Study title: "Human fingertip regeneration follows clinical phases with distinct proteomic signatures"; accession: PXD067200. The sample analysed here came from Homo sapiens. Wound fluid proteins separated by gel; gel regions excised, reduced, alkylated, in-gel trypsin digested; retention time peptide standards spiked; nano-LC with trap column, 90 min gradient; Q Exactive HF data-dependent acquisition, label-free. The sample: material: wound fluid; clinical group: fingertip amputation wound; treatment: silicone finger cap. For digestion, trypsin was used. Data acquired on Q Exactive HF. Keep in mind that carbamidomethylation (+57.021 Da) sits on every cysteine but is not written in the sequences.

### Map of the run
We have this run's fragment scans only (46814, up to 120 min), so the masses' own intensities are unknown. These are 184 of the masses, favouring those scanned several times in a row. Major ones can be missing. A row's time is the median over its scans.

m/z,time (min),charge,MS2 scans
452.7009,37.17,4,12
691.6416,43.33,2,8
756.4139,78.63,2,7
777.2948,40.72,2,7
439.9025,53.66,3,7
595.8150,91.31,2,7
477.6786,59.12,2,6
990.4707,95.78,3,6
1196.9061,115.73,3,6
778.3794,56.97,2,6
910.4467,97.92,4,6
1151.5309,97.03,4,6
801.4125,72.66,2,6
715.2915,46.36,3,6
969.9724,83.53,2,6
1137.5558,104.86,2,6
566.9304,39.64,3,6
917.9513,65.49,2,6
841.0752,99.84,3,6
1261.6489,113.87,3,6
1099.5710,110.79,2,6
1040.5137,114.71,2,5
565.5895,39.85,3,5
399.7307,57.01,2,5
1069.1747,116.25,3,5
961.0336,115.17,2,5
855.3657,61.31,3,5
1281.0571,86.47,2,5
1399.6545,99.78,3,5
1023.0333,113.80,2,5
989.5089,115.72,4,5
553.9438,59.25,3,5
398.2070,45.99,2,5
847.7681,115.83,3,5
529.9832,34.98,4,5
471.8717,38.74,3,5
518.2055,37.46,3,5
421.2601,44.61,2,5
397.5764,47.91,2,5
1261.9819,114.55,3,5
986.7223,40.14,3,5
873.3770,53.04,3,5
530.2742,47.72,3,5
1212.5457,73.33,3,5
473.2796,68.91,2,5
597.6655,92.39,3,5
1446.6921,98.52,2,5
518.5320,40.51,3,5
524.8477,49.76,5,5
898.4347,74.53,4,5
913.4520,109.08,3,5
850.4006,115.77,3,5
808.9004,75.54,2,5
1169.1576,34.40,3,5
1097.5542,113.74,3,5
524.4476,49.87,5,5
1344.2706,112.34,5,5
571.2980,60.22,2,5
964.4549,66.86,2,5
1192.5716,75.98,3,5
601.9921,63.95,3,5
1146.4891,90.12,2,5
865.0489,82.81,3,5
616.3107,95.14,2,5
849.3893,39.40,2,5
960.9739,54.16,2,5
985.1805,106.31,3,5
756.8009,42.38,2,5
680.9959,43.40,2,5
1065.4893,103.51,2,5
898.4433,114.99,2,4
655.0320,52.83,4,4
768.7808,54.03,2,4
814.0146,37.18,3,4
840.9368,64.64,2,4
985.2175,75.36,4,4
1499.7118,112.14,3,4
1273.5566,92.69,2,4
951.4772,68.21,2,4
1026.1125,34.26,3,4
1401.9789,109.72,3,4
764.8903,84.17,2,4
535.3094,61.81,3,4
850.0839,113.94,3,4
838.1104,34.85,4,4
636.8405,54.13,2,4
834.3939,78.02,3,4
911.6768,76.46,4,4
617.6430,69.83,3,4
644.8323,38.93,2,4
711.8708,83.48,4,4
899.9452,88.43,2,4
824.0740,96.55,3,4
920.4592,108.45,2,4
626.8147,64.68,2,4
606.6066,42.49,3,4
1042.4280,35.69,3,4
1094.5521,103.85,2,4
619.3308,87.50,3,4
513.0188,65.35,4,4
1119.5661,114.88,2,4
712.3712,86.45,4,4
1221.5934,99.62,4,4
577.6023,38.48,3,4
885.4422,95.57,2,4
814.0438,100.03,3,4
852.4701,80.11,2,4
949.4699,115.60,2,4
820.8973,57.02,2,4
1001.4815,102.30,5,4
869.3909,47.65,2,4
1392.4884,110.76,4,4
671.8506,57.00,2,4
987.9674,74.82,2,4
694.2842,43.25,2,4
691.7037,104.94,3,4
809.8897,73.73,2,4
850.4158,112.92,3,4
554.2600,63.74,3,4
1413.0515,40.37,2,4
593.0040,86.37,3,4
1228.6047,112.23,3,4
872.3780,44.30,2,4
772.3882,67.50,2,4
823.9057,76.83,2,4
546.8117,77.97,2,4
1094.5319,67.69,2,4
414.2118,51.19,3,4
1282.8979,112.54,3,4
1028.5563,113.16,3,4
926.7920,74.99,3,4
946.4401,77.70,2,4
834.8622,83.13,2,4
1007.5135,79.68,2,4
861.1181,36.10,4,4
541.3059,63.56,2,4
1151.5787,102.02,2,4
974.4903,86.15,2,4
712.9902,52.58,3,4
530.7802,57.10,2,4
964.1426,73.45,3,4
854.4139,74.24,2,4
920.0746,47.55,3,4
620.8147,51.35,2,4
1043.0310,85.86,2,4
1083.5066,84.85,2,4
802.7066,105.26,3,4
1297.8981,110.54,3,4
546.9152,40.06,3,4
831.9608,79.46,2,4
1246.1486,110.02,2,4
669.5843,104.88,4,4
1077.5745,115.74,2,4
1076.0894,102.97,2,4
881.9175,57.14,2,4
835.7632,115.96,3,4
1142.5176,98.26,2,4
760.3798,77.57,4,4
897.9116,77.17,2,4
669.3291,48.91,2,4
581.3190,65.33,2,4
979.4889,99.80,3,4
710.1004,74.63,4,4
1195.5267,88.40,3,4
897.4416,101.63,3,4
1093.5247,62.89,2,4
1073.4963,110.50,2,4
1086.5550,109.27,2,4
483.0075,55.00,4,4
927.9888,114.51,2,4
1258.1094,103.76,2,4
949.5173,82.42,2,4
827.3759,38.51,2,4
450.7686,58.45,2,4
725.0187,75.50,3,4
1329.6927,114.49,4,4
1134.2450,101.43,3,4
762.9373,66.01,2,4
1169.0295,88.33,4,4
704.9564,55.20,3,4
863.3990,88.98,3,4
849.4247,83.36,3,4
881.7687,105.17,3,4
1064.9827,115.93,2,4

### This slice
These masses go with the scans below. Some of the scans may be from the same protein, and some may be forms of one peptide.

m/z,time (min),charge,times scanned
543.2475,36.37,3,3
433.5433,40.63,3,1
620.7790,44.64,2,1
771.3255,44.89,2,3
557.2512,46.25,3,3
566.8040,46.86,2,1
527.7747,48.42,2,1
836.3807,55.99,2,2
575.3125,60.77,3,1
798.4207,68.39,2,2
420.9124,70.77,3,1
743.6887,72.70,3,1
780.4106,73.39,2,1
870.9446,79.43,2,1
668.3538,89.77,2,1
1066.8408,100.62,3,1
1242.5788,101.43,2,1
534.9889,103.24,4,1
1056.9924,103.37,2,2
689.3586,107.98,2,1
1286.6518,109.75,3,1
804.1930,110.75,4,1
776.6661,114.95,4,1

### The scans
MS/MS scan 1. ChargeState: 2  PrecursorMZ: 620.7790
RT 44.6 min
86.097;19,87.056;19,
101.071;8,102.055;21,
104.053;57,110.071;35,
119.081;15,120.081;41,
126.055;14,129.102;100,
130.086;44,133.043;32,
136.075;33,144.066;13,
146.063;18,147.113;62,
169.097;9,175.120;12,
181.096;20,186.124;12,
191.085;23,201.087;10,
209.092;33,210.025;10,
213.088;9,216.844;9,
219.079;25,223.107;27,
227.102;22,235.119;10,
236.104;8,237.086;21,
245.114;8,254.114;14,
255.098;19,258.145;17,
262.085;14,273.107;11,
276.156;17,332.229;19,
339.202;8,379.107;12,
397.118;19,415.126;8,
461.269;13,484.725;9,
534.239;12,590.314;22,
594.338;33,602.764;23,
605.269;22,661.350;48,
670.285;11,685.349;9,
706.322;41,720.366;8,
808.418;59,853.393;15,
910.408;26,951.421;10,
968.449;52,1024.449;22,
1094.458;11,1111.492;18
Ion assignments:
y1 +K: 147.113
y3 +GK: 332.229
y4 +E: 461.269
y5 +E: 590.314
y6 +A: 661.350
y7 +F: 808.418
y8 +C: 968.449
y8^2: 484.725
b2 +[Acetyl]-ET: 273.107
y1-H2O: 129.102
y1-NH3: 130.086
y8-NH3: 951.421
b2-H2O: 255.098
b3-H2O: 415.126
a1: 144.066
a2: 245.114
imm E: 102.055
imm F: 120.081
imm C(cam): 133.043
Plausible peptides:
* [Acetyl]-ETCFAEEGKK - low, 60%
Protein: Albumin (ALB, P02768), if the peptide is right

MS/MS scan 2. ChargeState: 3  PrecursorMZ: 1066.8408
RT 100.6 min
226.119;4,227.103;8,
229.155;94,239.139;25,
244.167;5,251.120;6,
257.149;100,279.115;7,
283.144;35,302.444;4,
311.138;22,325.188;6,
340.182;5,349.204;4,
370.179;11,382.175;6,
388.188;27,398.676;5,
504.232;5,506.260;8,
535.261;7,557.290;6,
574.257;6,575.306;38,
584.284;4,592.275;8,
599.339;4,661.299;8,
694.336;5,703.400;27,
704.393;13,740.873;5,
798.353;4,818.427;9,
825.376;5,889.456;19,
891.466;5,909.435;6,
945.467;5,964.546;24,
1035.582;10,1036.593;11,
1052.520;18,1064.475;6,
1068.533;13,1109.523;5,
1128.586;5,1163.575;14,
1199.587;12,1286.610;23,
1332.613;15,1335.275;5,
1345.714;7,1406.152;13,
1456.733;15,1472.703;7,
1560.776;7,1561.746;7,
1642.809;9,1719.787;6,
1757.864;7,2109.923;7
Ion assignments:
y3 +TTK: 349.204
y5 +PE: 575.306
y6 +K: 703.400
y7 +D: 818.427
y8 +A: 889.456
y9 +Y: 1052.520
y10 +F: 1199.587
y11 +S: 1286.610
y13 +GL: 1456.733
y14 +W: 1642.809
y23^2: 1332.613
y24^2 +F: 1406.152
b2 +[Acetyl]-TL: 257.149
b3 +M: 388.188
b4 +F: 535.261
b5 +G: 592.275
y5-H2O: 557.290
b2-H2O: 239.139
b3-H2O: 370.179
b6-H2O: 661.299
a2: 229.155
internal PE: 227.103
internal MF-CO: 251.120
internal MF: 279.115
internal FY-CO: 283.144
internal FY: 311.138
internal FYA: 382.175
Plausible peptides:
* [Acetyl]-TLMFGSYLDDEKNWGLSFYADKPETTK - high, 90%
Protein: Alpha-1-acid glycoprotein 2 (ORM2, P19652)

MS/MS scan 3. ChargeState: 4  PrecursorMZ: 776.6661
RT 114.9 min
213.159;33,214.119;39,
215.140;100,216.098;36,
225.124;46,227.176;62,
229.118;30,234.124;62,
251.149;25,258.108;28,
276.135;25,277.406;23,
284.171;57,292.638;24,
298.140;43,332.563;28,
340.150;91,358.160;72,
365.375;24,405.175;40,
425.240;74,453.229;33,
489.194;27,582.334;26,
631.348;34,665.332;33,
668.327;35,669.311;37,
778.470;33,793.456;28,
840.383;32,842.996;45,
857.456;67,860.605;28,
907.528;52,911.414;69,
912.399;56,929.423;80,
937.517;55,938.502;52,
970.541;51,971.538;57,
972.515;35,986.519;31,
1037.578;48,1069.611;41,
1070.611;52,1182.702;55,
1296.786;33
Ion assignments:
y2 +HK: 284.171
y6: 582.334
y8 +KM[Oxidation]: 857.456
y9 +I: 970.541
y10 +V: 1069.611
y11 +L: 1182.702
y14^2 +FLI: 778.470
y15^2 +E: 842.996
y18^2 +NFQ: 1037.578
b3 +ELD: 358.160
b9: 929.423
y17-H2O^2: 971.538
b2-H2O: 225.124
b3-H2O: 340.150
b4-H2O: 453.229
b6-H2O: 668.327
b6-NH3: 669.311
b8-H2O: 840.383
b9-H2O: 911.414
b9-NH3: 912.399
a2: 215.140
internal LV: 213.159
internal VN: 214.119
internal NT: 216.098
internal LI: 227.176
internal LD: 229.118
internal QE: 258.108
internal FQ: 276.135
internal FQE: 405.175
y10 iso1: 1070.611
Plausible peptides:
* ELDINTDGAVNFQEFLILVIKM[Oxidation]GVAAHK picked at isotope +2 - high, 90%
Protein: Protein S100-A8 (S100A8, P05109)

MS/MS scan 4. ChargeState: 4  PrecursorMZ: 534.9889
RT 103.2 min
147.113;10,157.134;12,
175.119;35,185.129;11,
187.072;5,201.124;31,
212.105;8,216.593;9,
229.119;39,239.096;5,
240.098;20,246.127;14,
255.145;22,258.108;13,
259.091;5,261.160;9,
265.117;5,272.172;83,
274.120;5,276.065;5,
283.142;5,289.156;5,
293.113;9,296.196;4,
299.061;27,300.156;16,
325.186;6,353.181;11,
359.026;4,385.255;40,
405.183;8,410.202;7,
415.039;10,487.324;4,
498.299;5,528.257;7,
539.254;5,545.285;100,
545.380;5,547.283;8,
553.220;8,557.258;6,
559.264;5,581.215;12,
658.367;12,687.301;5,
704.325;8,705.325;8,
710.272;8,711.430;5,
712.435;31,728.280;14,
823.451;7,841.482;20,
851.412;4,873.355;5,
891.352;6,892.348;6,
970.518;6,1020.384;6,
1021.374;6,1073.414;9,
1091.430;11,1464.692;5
Ion assignments:
y1 +R: 175.119
y2 +P: 272.172
y3 +I: 385.255
y4 +C: 545.285
y5 +L: 658.367
y11^2: 705.325
b2 +EQ: 258.108
b5 +LGE[Cation:Al]: 581.215
b6 +F: 728.280
b7 +Y: 891.352
b8 +E: 1020.384
b9 +A: 1091.430
y2-NH3: 255.145
y4-NH3: 528.257
b2-H2O: 240.098
b3-H2O: 353.181
b4-H2O: 410.202
b6-H2O: 710.272
b9-H2O: 1073.414
a5: 553.220
internal AL-CO: 157.134
internal AL: 185.129
internal LD-CO: 201.124
internal LD: 229.119
internal CL-CO: 246.127
internal YE-CO: 265.117
internal CL: 274.120
internal DC: 276.065
internal YE: 293.113
internal ALD: 300.156
Plausible peptides:
* EQLGEFYEALDCLCIPR, carrying an aluminium ion in place of three protons (+23.958 Da) at an undetermined site - high, 90%
Protein: Alpha-1-acid glycoprotein 2 (ORM2, P19652)

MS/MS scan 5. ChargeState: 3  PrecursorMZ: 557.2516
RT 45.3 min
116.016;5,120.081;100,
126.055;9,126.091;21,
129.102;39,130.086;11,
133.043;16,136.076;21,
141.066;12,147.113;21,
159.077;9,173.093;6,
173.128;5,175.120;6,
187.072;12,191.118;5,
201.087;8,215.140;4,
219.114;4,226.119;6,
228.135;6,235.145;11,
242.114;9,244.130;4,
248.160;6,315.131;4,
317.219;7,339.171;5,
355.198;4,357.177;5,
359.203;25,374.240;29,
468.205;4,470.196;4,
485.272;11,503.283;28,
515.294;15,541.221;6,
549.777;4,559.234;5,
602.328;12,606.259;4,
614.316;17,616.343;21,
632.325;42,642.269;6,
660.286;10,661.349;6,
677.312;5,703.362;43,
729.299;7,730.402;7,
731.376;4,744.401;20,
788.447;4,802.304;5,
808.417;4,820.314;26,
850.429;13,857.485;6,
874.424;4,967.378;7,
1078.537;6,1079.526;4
Ion assignments:
y1 +K: 147.113
y2 +K[Acetyl]: 317.219
y3 +G: 374.240
y4 +E: 503.283
y5 +E: 632.325
y6 +A: 703.362
y7 +F: 850.429
b2 +AD: 187.072
b5 +DKE: 559.234
b6 +T: 660.286
b7 +C: 820.314
b8 +F: 967.378
y1-H2O: 129.102
y1-NH3: 130.086
y4-H2O: 485.272
y5-H2O: 614.316
b5-H2O: 541.221
b6-H2O: 642.269
b7-H2O: 802.304
a2: 159.077
internal AE-CO: 173.093
internal FA-CO: 191.118
internal AE: 201.087
internal FA: 219.114
internal GK[Acetyl]: 228.135
internal DK: 244.130
internal EGK[Acetyl]: 357.177
imm F: 120.081
imm K(ac)-NH3: 126.091
imm C(cam): 133.043
Plausible peptides:
* ADDKETCFAEEGK[Acetyl]K - high, 90%
Protein: Albumin (ALB, P02768)

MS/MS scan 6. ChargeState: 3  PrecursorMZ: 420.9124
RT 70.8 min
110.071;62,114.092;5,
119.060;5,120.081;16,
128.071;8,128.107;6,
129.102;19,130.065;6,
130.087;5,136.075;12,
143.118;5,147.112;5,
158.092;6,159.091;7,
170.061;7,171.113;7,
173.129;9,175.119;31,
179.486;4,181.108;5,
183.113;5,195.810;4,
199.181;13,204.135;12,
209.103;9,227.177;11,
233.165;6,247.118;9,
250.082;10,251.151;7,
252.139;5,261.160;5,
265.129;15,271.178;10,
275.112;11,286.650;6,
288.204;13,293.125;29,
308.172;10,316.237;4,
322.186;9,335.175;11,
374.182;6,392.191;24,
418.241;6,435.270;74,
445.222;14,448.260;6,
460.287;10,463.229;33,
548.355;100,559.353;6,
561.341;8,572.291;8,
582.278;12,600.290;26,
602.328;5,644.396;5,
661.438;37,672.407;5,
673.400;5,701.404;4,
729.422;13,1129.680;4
Ion assignments:
y1 +R: 175.119
y2 +L: 288.204
y3 +F: 435.270
y4 +L: 548.355
y5 +L: 661.438
b2 +[Delta:H(2)C(2)]-EH: 293.125
b3 +V: 392.191
b4 +A: 463.229
b5 +H: 600.290
y1-NH3: 158.092
y2-NH3: 271.178
y3-NH3: 418.241
b2-H2O: 275.112
b3-H2O: 374.182
b4-H2O: 445.222
b5-H2O: 582.278
a1: 128.071
a2: 265.129
a5: 572.291
internal VA-CO: 143.118
internal VA: 171.113
internal AH-CO: 181.108
internal LL-CO: 199.181
internal AH: 209.103
internal LL: 227.177
internal LF-CO: 233.165
internal HL: 251.151
internal LF: 261.160
internal HVA: 308.172
internal AHL: 322.186
imm H: 110.071
imm F: 120.081
Plausible peptides:
* [Delta:H(2)C(2)]-EHVAHLLFLR - high, 85%
Protein: Alpha-1-acid glycoprotein 2 (ORM2, P19652)

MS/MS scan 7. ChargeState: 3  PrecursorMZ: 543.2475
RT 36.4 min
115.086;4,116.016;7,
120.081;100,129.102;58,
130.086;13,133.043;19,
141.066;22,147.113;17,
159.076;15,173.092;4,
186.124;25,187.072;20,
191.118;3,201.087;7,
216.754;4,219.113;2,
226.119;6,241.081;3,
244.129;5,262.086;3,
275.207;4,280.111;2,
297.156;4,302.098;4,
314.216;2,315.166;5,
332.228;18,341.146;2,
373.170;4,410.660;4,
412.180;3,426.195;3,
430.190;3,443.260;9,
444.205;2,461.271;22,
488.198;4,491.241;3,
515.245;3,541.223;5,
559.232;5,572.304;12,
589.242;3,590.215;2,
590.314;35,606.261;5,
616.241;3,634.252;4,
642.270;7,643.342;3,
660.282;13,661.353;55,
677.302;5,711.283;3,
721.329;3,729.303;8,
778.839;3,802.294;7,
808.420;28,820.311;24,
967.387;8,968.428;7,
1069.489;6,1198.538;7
Relative to scan 5, the neutral mass is about 42.01 Da lighter. Recurring here: that scan's b2, b5, b6, b7, b8 and y1. Shifted by that mass: scan 5's y2 to 275.207, y3 to 332.228, y4 to 461.271, y5 to 590.314, y6 to 661.353.
Ion assignments:
y1 +K: 147.113
y2 +K: 275.207
y3 +G: 332.228
y4 +E: 461.271
y5 +E: 590.314
y6 +A: 661.353
y7 +F: 808.420
y9 +TC: 1069.489
y10 +E: 1198.538
y12^2 +DK: 721.329
y13^2 +D: 778.839
b2 +AD: 187.072
b3 +D: 302.098
b4 +K: 430.190
b5 +E: 559.232
b6 +T: 660.282
b7 +C: 820.311
b7^2: 410.660
b8 +F: 967.387
y1-H2O: 129.102
y1-NH3: 130.086
y3-H2O: 314.216
y4-H2O: 443.260
y5-H2O: 572.304
y6-H2O: 643.342
b4-H2O: 412.180
b5-H2O: 541.223
b6-H2O: 642.270
b7-H2O: 802.294
a2: 159.076
internal AE-CO: 173.092
internal GK: 186.124
internal FA-CO: 191.118
internal AE: 201.087
internal FA: 219.113
internal DK: 244.129
internal TC: 262.086
internal EGK-H2O: 297.156
internal EGK: 315.166
internal DKE: 373.170
internal EEGK: 444.205
internal DDKE: 488.198
imm F: 120.081
imm C(cam): 133.043
Plausible peptides:
* ADDKETCFAEEGKK - very high, 99%
Protein: Albumin (ALB, P02768)

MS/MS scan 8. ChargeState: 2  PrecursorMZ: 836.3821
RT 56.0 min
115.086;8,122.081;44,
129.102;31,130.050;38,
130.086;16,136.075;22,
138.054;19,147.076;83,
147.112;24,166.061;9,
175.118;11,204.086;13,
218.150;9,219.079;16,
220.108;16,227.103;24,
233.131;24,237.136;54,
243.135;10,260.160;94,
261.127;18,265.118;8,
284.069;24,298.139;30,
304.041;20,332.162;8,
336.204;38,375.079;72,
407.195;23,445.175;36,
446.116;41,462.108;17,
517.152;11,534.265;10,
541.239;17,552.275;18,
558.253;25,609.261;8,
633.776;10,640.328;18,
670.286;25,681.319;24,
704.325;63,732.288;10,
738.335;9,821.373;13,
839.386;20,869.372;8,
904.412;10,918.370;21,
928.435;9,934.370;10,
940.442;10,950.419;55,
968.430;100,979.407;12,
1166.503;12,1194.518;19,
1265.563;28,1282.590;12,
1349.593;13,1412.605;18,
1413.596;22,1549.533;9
Ion assignments:
y1 +Q: 147.076
y2 +L: 260.160
y3 +M[Oxidation]: 407.195
y6 +PEA: 704.325
b2 +VH: 237.136
b3 +V: 336.204
b5 +SE: 552.275
b6 +E: 681.319
b7 +G: 738.335
b8 +T: 839.386
b9 +E: 968.430
b11 +PE: 1194.518
b12 +A: 1265.563
b13 +M[Oxidation]: 1412.605
y1-NH3: 130.050
y2-NH3: 243.135
y6-CH4SO: 640.328
b5-H2O: 534.265
b8-H2O: 821.373
b9-H2O: 950.419
internal AM[Oxidation]: 219.079
internal EP: 227.103
internal M[Oxidation]L-CO: 233.131
internal M[Oxidation]L: 261.127
internal PEA: 298.139
internal AM[Oxidation]L: 332.162
internal PEAM[Oxidation]: 445.175
Plausible peptides:
* VHVSEEGTEPEAM[Oxidation]LQ - very high, 99%
Protein: Gelsolin (GSN, P06396)

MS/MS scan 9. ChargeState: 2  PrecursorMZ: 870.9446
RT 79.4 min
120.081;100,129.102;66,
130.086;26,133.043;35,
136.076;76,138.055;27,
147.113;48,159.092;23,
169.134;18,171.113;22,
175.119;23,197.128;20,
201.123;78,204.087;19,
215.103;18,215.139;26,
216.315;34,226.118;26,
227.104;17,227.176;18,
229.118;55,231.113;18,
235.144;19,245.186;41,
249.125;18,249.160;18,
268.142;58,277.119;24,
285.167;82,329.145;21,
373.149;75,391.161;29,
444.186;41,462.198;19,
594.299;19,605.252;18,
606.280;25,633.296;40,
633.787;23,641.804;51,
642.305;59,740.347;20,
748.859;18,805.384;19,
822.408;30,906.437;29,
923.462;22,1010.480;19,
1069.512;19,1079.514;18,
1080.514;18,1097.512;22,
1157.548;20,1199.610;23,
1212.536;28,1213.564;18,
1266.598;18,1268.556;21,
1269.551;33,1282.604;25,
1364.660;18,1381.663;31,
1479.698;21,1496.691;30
Ion assignments:
y2 +LL: 245.186
b2 +QR: 285.167
b5 +PPD: 594.299
b7 +LD: 822.408
b8 +T: 923.462
b9 +S: 1010.480
b10 +S: 1097.512
b11^2 +N: 606.280
b12 +A: 1282.604
b12^2: 641.804
b13 +V: 1381.663
b14 +D: 1496.691
b14^2: 748.859
b15^2 +L: 805.384
y2-H2O: 227.176
b2-NH3: 268.142
b8-NH3: 906.437
b10-H2O: 1079.514
b10-NH3: 1080.514
b12-NH3^2: 633.296
b13-NH3: 1364.660
b14-NH3: 1479.698
b14-NH3^2: 740.347
b12^2 iso1: 642.305
Plausible peptides:
* QRPPDLDTSSNAVDLL - very high, 99%
Protein: Complement C1r subcomponent (C1R, P00736)

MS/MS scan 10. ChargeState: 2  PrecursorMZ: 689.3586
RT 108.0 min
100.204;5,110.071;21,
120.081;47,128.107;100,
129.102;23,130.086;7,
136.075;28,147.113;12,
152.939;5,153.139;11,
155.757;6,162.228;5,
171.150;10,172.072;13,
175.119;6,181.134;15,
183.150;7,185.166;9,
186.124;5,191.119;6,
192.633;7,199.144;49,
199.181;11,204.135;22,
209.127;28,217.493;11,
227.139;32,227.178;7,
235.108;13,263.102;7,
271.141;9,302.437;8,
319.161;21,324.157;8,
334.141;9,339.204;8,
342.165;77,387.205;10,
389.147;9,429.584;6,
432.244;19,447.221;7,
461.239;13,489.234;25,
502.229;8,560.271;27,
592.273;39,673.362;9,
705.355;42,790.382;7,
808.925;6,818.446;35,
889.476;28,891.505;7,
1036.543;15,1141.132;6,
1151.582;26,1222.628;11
Ion assignments:
y1 +K: 147.113
y2 +G: 204.135
y3 +D: 319.161
y4 +L: 432.244
y5 +C: 592.273
y6 +L: 705.355
y7 +L: 818.446
y8 +A: 889.476
y9 +F: 1036.543
y10 +D: 1151.582
y11 +A: 1222.628
b2 +[Acetyl]-LA: 227.139
b3 +D: 342.165
b4 +F: 489.234
b5 +A: 560.271
b6 +L: 673.362
y1-H2O: 129.102
y1-NH3: 130.086
y2-H2O: 186.124
b2-H2O: 209.127
b3-H2O: 324.157
a1: 128.107
a2: 199.144
a4: 461.239
internal DF-CO: 235.108
internal DF: 263.102
internal ADF: 334.141
internal LLC: 387.205
internal CLD: 389.147
internal DFAL: 447.221
internal LCLD: 502.229
imm F: 120.081
Plausible peptides:
* [Acetyl]-LADFALLCLDGK - high, 85%
Protein: Lactotransferrin (LTF, P02788)

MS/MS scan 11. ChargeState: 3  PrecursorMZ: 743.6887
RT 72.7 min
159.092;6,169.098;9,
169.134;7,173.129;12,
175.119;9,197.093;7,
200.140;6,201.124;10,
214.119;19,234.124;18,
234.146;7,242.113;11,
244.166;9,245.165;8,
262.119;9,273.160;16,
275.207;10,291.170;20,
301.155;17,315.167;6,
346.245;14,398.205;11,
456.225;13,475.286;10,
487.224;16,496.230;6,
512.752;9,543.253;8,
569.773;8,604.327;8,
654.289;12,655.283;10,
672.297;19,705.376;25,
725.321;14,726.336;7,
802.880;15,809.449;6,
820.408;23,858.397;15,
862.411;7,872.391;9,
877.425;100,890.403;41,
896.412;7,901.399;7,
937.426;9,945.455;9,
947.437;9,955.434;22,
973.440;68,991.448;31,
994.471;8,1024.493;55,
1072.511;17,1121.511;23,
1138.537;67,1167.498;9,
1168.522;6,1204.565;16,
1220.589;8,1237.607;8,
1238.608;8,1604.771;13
Ion assignments: no assignments
Plausible peptides: unassigned

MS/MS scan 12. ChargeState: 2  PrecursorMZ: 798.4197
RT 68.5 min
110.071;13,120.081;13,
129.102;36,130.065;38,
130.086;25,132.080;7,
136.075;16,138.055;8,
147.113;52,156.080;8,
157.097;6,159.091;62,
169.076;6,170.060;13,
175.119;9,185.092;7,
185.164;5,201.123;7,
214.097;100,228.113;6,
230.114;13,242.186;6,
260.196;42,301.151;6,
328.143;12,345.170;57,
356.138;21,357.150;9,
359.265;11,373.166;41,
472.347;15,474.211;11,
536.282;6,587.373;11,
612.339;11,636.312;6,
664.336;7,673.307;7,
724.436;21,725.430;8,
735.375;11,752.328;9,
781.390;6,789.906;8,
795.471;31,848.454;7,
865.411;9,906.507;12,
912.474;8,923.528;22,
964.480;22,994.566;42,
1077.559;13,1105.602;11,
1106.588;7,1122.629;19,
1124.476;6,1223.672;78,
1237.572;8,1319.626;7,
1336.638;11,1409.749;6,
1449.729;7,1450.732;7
Ion assignments:
y1 +K: 147.113
y2 +I: 260.196
y3 +V: 359.265
y4 +L: 472.347
y5 +D: 587.373
y6 +H: 724.436
y7 +A: 795.471
y8 +Q: 923.528
y9 +A: 994.566
y10 +Q: 1122.629
y11 +T: 1223.672
y11^2: 612.339
y12 +W: 1409.749
b2 +WW: 373.166
b3 +T: 474.211
b5 +QA: 673.307
b10: 1237.572
b11 +V: 1336.638
b12 +I: 1449.729
y1-H2O: 129.102
y1-NH3: 130.086
y2-H2O: 242.186
y8-NH3: 906.507
y10-NH3: 1105.602
b11-NH3: 1319.626
a2: 345.170
precursor-NH3^2: 789.906
internal TQ: 230.114
internal TQA: 301.151
imm H: 110.071
imm W: 159.091
b12 iso1: 1450.732
Plausible peptides:
* WWTQAQAHDLVIK - very high, 99%
Protein: Apolipoprotein L1 (APOL1, O14791)

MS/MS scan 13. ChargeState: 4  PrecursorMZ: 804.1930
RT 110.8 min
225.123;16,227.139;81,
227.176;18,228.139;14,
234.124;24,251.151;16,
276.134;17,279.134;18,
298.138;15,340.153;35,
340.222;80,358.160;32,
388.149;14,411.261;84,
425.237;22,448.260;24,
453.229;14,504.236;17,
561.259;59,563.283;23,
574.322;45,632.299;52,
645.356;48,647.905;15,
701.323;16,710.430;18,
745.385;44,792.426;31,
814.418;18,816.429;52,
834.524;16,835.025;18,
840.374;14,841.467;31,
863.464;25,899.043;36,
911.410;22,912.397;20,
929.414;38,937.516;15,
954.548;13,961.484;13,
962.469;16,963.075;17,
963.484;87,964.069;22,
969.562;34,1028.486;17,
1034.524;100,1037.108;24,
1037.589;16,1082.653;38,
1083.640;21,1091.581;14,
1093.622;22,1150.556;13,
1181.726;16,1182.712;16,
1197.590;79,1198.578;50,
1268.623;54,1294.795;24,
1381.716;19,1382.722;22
Ion assignments:
y7: 710.430
y8 +M: 841.467
y9 +K: 969.562
y10 +I: 1082.653
y11 +V: 1181.726
y12 +L: 1294.795
y12^2: 647.905
y15^2 +FLI: 834.524
y16^2 +E: 899.043
y17^2 +Q: 963.075
y19^2 +NF: 1093.622
b3 +ELD: 358.160
b9: 929.414
b10 +V: 1028.486
y17-NH3^2: 954.548
b2-H2O: 225.123
b3-H2O: 340.153
b4-H2O: 453.229
b8-H2O: 840.374
b9-H2O: 911.410
b9-NH3: 912.397
internal NTDG: 388.149
y15^2 iso1: 835.025
Plausible peptides:
* ELDINTDGAVNFQEFLILVIKMGVAAHKK - high, 90%
Protein: Protein S100-A8 (S100A8, P05109)

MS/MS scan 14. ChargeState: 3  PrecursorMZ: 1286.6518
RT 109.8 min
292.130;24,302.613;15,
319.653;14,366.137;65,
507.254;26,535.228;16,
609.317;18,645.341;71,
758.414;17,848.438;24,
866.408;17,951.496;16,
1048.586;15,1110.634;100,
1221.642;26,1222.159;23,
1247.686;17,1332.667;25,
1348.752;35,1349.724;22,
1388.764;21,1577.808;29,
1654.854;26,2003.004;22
Ion assignments:
y5: 645.341
y6 +I: 758.414
y10: 1110.634
y11 +H: 1247.686
y12 +T: 1348.752
y14 +ND: 1577.808
y22^2: 1221.642
b3 +FGS: 292.130
b32^2: 1654.854
Plausible peptides:
* FGSTRGAGTVFDAFPDQVAIQLNDTHPALAIPELMR picked at isotope +2 - moderate, 65%
* FGSTRGAGTVFDAFPDQ[Deamidated]VAIQLNDTHPALAIPELMR picked at isotope +1 - very low, 10%
* FGSTRGAGTVFDAFPDQVAIQ[Deamidated]LNDTHPALAIPELMR picked at isotope +1 - very low, 10%
The extra dalton could be deamidation or an isotope peak.
Protein: Glycogen phosphorylase, liver form (PYGL, P06737)

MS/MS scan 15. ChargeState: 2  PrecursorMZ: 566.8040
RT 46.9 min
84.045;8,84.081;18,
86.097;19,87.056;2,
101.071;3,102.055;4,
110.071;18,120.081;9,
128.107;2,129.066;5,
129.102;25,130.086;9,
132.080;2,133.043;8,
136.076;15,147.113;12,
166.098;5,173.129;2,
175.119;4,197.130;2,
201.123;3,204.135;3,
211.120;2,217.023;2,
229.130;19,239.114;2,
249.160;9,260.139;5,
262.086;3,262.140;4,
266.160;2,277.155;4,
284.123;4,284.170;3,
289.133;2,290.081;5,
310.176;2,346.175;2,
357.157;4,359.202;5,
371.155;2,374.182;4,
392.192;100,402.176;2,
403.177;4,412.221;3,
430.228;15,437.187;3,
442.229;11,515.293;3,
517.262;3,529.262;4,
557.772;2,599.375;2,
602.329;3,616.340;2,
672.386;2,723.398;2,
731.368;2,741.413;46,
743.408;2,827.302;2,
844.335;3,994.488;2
Ion assignments:
y1 +K: 147.113
y2 +D: 262.140
y4 +PA: 430.228
y5 +S: 517.262
b1 +[Delta:H(2)C(2)]-G: 84.045
b2 +L: 197.130
b7: 616.340
y1-H2O: 129.102
y1-NH3: 130.086
y4-H2O: 412.221
imm K-NH3: 84.081
imm L/I: 86.097
Plausible peptides:
* [Delta:H(2)C(2)]-GLPAPGPSPADK - high, 90%
Protein: Actin nucleation-promoting factor WAS (WAS, P42768)

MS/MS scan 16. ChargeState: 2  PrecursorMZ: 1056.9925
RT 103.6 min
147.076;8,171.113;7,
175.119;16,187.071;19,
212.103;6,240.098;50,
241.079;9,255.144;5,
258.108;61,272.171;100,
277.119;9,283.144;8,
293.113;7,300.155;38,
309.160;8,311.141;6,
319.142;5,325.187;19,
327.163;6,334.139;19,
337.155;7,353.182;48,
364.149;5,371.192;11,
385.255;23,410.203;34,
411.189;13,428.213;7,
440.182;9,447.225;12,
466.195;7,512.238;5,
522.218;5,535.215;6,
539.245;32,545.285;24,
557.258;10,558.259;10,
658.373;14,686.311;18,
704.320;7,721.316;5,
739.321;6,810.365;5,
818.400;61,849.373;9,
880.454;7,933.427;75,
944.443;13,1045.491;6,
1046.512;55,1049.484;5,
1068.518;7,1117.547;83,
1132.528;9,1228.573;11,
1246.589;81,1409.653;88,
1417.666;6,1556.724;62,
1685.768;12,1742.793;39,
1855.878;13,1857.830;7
Compared with scan 4, this peptide measures about 23.96 Da lighter. Shared peaks include scan 4's b2, y1, y2, y3, y4 and y5. Moved by the same mass: scan 4's b5 to 557.258, b6 to 704.320.
Ion assignments:
y1 +R: 175.119
y2 +P: 272.171
y3 +I: 385.255
y4 +C: 545.285
y5 +L: 658.373
y6 +C: 818.400
y7 +D: 933.427
y8 +L: 1046.512
y9 +A: 1117.547
y10 +E: 1246.589
y11 +Y: 1409.653
y12 +F: 1556.724
y13 +E: 1685.768
y14 +G: 1742.793
y15 +L: 1855.878
b2 +EQ: 258.108
b3 +L: 371.192
b4 +G: 428.213
b5 +E: 557.258
b6 +F: 704.320
y2-NH3: 255.144
y10-H2O: 1228.573
b2-H2O: 240.098
b2-NH3: 241.079
b3-H2O: 353.182
b4-H2O: 410.203
b4-NH3: 411.189
b5-H2O: 539.245
b6-H2O: 686.311
b7-H2O: 849.373
internal LG: 171.113
internal GE: 187.071
internal EF: 277.119
internal FY-CO: 283.144
internal YE: 293.113
internal LGE: 300.155
internal FY: 311.141
internal GEF: 334.139
internal YEA: 364.149
internal EFY: 440.182
internal LGEF: 447.225
Plausible peptides:
* EQLGEFYEALDCLCIPR - very high, 99%
Protein: Alpha-1-acid glycoprotein 2 (ORM2, P19652)

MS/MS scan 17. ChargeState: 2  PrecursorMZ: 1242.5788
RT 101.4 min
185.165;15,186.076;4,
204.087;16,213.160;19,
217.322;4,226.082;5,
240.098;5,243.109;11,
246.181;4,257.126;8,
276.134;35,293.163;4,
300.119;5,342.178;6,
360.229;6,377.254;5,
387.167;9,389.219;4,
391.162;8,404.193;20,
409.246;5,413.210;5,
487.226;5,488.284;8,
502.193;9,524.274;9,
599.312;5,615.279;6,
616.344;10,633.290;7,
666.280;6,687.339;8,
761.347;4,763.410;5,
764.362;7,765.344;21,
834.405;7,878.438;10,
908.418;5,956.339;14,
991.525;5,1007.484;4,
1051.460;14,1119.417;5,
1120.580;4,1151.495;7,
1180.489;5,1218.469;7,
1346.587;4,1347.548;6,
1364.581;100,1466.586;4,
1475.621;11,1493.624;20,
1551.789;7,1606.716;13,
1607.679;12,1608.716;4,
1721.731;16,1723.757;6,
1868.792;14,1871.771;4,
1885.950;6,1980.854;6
Ion assignments:
y2 +VK: 246.181
y3 +Y: 409.246
y4 +D: 524.274
y5 +Y: 687.339
y6 +F: 834.405
y8 +GC: 1051.460
y9 +E: 1180.489
y11 +PS: 1364.581
y12 +E: 1493.624
y13 +L: 1606.716
y14 +D: 1721.731
y15 +F: 1868.792
b2 +LV: 213.160
b3 +F: 360.229
b4 +Q: 488.284
b5 +Q: 616.344
b6 +F: 763.410
b7 +D: 878.438
b8 +L: 991.525
b9 +E: 1120.580
y11-H2O: 1346.587
y11-NH3: 1347.548
y12-H2O: 1475.621
b5-NH3: 599.312
a2: 185.165
internal QQ: 257.126
internal FQ: 276.134
internal QFD: 391.162
internal FQQ: 404.193
Plausible peptides:
* LVFQQFDLEPSEGCFYDYVK - very high, 99%
Protein: Complement C1r subcomponent (C1R, P00736)

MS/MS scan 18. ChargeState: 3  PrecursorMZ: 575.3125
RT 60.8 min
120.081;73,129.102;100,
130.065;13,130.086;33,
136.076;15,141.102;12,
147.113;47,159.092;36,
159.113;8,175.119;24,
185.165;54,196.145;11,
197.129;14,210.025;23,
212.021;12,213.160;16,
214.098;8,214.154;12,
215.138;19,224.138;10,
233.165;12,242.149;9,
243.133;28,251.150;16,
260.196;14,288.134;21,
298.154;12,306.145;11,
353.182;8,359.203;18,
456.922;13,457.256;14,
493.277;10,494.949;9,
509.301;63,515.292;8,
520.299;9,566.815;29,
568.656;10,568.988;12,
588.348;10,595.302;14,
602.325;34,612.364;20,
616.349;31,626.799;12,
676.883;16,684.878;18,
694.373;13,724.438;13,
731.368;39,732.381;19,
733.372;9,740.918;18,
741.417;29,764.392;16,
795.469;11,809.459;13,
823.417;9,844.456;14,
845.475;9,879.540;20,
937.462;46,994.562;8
Compared with scan 12, the neutral mass is about 128.09 Da heavier. The peaks in common include that scan's y1, y2, y6, y7 and y9.
Ion assignments:
y1 +K: 147.113
y2 +I: 260.196
y6: 724.438
y7 +A: 795.469
y9 +AQ: 994.562
b10^2: 626.799
y1-H2O: 129.102
y1-NH3: 130.086
b2-NH3: 298.154
imm W: 159.092
Plausible peptides:
* KWWTQAQAHDLVIK - high, 90%
Protein: Apolipoprotein L1 (APOL1, O14791)

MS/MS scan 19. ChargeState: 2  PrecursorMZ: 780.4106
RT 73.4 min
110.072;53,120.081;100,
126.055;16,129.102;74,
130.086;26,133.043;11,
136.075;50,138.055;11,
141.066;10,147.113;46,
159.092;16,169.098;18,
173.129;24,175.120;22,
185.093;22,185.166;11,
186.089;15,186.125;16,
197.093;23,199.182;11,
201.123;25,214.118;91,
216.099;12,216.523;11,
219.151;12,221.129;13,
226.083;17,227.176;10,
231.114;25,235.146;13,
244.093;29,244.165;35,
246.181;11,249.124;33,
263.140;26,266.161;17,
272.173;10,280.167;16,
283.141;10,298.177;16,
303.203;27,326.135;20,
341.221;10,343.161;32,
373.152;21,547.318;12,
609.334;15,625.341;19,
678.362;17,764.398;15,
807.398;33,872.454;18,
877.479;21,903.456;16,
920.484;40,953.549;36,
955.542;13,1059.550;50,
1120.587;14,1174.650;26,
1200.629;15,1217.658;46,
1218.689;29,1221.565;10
Ion assignments:
y1 +K: 147.113
y2 +V: 246.181
y3 +G: 303.203
y5 +SR[Deamidated]: 547.318
y6 +M: 678.362
y7 +E: 807.398
y8 +L: 920.484
y10 +SI: 1120.587
y11 +P: 1217.658
y11^2: 609.334
b2 +VN: 214.118
b3 +E: 343.161
y1-H2O: 129.102
y1-NH3: 130.086
y8-NH3: 903.456
y11-NH3: 1200.629
b2-NH3: 197.093
b3-NH3: 326.135
a2: 186.125
internal PSI-H2O: 280.167
internal PSI: 298.177
Plausible peptides:
* VNEPSILEMSR[Deamidated]GVK - high, 90%
Protein: Apolipoprotein L1 (APOL1, O14791)

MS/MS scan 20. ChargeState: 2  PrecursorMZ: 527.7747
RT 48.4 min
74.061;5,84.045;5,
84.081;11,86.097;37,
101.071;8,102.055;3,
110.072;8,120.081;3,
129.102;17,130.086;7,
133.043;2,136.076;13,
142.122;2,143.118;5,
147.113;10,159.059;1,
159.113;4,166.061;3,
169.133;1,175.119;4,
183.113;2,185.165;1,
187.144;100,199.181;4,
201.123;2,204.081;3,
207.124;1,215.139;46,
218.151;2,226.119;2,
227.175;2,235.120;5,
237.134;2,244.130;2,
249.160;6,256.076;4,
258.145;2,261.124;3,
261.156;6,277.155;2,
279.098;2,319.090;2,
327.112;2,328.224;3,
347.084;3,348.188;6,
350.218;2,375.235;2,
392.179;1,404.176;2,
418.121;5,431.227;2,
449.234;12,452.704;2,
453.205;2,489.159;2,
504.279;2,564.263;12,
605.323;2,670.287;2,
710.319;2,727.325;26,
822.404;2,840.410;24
Ion assignments:
y1 +K: 147.113
y2 +N: 261.156
y3 +S: 348.188
y4 +T: 449.234
y5 +D: 564.263
y6 +Y: 727.325
y7 +I: 840.410
b2 +TL: 215.139
b3 +I: 328.224
y1-H2O: 129.102
y1-NH3: 130.086
y2-NH3: 244.130
y4-H2O: 431.227
y7-H2O: 822.404
a1: 74.061
a2: 187.144
internal LI-CO: 199.181
internal LI: 227.175
internal IY-CO: 249.160
internal IY: 277.155
internal YD: 279.098
internal IYD: 392.179
imm K-NH3: 84.081
imm L/I: 86.097
imm Y: 136.076
Plausible peptides:
* TLIYDTSNK - very high, 99%
Protein: Immunoglobulin lambda variable 7-46 (IGLV7-46, A0A075B6I9)

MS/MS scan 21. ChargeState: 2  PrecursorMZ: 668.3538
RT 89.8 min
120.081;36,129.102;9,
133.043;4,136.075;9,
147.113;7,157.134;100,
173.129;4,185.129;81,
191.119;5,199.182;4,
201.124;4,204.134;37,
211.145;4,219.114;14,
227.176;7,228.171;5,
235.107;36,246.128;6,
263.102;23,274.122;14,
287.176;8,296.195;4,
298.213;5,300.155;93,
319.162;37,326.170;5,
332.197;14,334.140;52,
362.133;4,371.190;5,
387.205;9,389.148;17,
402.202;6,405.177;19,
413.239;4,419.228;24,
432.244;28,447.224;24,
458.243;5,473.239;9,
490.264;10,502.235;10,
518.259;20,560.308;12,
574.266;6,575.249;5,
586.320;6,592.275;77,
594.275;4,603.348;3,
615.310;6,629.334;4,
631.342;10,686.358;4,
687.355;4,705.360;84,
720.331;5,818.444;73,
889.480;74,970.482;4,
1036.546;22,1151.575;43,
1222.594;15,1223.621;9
Relative to scan 10, the neutral mass is about 42.01 Da lighter. Shared peaks include that scan's y3, y4, y5, y6, y7, y8, y9 and y10. Moved by the same mass: that scan's b2 to 185.129, b3 to 300.155, b4 to 447.224, b5 to 518.259, b6 to 631.342.
Ion assignments:
y1 +K: 147.113
y2 +G: 204.134
y3 +D: 319.162
y4 +L: 432.244
y5 +C: 592.275
y6 +L: 705.360
y7 +L: 818.444
y8 +A: 889.480
y9 +F: 1036.546
y10 +D: 1151.575
b2 +LA: 185.129
b3 +D: 300.155
b4 +F: 447.224
b5 +A: 518.259
b6 +L: 631.342
y1-H2O: 129.102
y5-H2O: 574.266
y5-NH3: 575.249
y6-H2O: 687.355
a2: 157.134
a4: 419.228
a5: 490.264
a6: 603.348
internal FA-CO: 191.119
internal LL-CO: 199.182
internal FA: 219.114
internal LL: 227.176
internal DF-CO: 235.107
internal LC-CO: 246.128
internal DF: 263.102
internal LC: 274.122
internal ALL: 298.213
internal FAL: 332.197
internal ADF: 334.140
internal LLC: 387.205
internal CLD: 389.148
internal ADFA: 405.177
internal ALLC: 458.243
internal LCLD: 502.235
imm F: 120.081
imm C(cam): 133.043
Plausible peptides:
* LADFALLCLDGK - very high, 99%
Protein: Lactotransferrin (LTF, P02788)

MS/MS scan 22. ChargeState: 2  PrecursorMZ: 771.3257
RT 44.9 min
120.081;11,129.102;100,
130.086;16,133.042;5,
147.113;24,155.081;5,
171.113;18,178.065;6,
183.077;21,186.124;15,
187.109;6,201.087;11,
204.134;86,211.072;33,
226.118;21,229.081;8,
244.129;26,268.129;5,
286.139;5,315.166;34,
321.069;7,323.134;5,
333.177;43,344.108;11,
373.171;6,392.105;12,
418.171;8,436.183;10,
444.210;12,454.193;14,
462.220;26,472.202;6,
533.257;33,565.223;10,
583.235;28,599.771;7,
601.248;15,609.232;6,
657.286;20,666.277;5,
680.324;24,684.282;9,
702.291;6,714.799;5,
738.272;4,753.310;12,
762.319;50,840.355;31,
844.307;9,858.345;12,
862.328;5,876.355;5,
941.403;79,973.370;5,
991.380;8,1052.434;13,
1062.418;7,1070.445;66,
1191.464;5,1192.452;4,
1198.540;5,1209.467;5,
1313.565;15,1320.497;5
Ion assignments:
y1 +K: 147.113
y2 +G: 204.134
y3 +E: 333.177
y4 +E: 462.220
y5 +A: 533.257
y6 +F: 680.324
y7 +C: 840.355
y8 +T: 941.403
y9 +E: 1070.445
y10 +K: 1198.540
y10^2: 599.771
y11 +D: 1313.565
y11^2: 657.286
y12^2 +D: 714.799
b2 +[Acetyl]-AD: 229.081
b3 +D: 344.108
b4 +K: 472.202
b5 +E: 601.248
b6 +T: 702.291
b7 +C: 862.328
b10 +FAE: 1209.467
y1-H2O: 129.102
y1-NH3: 130.086
y2-H2O: 186.124
y2-NH3: 187.109
y3-H2O: 315.166
y4-H2O: 444.210
y9-H2O: 1052.434
b2-H2O: 211.072
b4-H2O: 454.193
b5-H2O: 583.235
b6-H2O: 684.282
b7-H2O: 844.307
b8-H2O: 991.380
b9-H2O: 1062.418
b10-H2O: 1191.464
b10-NH3: 1192.452
b11-H2O: 1320.497
a2: 201.087
precursor-H2O^2: 762.319
internal DK: 244.129
internal DKE: 373.171
imm F: 120.081
imm C(cam): 133.042
Plausible peptides:
* [Acetyl]-ADDKETCFAEEGK - high, 90%
Protein: Albumin (ALB, P02768)

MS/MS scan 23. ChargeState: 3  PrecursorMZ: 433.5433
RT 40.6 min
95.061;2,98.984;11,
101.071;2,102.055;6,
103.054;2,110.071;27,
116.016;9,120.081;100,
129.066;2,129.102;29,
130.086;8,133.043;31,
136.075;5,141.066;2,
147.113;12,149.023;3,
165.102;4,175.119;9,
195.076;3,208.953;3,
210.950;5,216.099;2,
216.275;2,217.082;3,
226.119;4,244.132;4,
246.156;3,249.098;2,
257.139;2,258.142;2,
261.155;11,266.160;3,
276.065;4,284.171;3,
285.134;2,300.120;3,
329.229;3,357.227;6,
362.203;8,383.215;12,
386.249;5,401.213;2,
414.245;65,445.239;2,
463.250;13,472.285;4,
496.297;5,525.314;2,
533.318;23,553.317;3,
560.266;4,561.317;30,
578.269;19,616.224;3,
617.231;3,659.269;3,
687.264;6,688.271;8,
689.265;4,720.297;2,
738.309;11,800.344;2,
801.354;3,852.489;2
Ion assignments:
y1 +K: 147.113
y2 +N: 261.155
y3 +T: 362.203
y4 +T: 463.250
y6 +CD: 738.309
b3 +RSL: 357.227
b4 +G: 414.245
b5 +F: 561.317
y1-H2O: 129.102
y1-NH3: 130.086
y2-NH3: 244.132
y4-H2O: 445.239
y5-H2O: 560.266
y6-H2O: 720.297
a3: 329.229
a4: 386.249
a5: 533.318
internal TN: 216.099
internal DT: 217.082
internal CD: 276.065
imm F: 120.081
imm C(cam): 133.043
Plausible peptides:
* RSLGFCDTTNK - very high, 99%
Protein: Complement C1q subcomponent subunit A (C1QA, P02745)

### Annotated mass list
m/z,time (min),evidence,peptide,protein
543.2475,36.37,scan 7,ADDKETCFAEEGKK,ALB
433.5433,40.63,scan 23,RSLGFCDTTNK,C1QA
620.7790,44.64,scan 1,[Acetyl]-ETCFAEEGKK (uncertain),"ALB, if the peptide is right"
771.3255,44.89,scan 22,[Acetyl]-ADDKETCFAEEGK,ALB
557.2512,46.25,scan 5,ADDKETCFAEEGK[Acetyl]K,ALB
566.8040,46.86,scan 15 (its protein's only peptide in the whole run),[Delta:H(2)C(2)]-GLPAPGPSPADK,WAS (rests on one peptide)
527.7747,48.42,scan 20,TLIYDTSNK,IGLV7-46
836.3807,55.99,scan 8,VHVSEEGTEPEAM[Oxidation]LQ,GSN
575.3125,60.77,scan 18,KWWTQAQAHDLVIK,APOL1
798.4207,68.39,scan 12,WWTQAQAHDLVIK,APOL1
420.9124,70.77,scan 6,[Delta:H(2)C(2)]-EHVAHLLFLR,ORM2
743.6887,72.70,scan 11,unassigned,-
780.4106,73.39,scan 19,VNEPSILEMSR[Deamidated]GVK,APOL1
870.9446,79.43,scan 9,QRPPDLDTSSNAVDLL,C1R
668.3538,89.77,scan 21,LADFALLCLDGK,LTF
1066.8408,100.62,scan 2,[Acetyl]-TLMFGSYLDDEKNWGLSFYADKPETTK,ORM2
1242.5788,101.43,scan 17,LVFQQFDLEPSEGCFYDYVK,C1R
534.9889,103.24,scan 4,EQLGEFYEALDCLCIPR with an aluminium ion in place of three protons (+23.958 Da) (unlocalised),ORM2
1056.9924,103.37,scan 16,EQLGEFYEALDCLCIPR,ORM2
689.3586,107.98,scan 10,[Acetyl]-LADFALLCLDGK,LTF
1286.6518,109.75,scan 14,FGSTRGAGTVFDAFPDQVAIQLNDTHPALAIPELMR picked at isotope +2 (uncertain),PYGL
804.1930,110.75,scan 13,ELDINTDGAVNFQEFLILVIKMGVAAHKK,S100A8
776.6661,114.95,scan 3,ELDINTDGAVNFQEFLILVIKM[Oxidation]GVAAHK picked at isotope +2,S100A8

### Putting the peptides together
- Scans 2, 4, 6 and 16: 3 peptides of Alpha-1-acid glycoprotein 2 (ORM2, P19652). These scans cover residues 114-123 and 127-170 of its 201 residues.
- Scans 3 and 13: 2 peptides of Protein S100-A8 (S100A8, P05109). These scans cover residues 57-85 of its 93 residues.
- Scans 5, 7 and 22: 2 peptides of Albumin (ALB, P02768). These scans cover residues 585-598 of its 609 residues. Scan 1 may belong here too.
- Scans 9 and 17: 2 peptides of Complement C1r subcomponent (C1R, P00736). These scans cover residues 58-77 and 271-286 of its 705 residues.
- Scans 12, 18 and 19: 3 peptides of Apolipoprotein L1 (APOL1, O14791). These scans cover residues 233-246 and 321-334 of its 398 residues.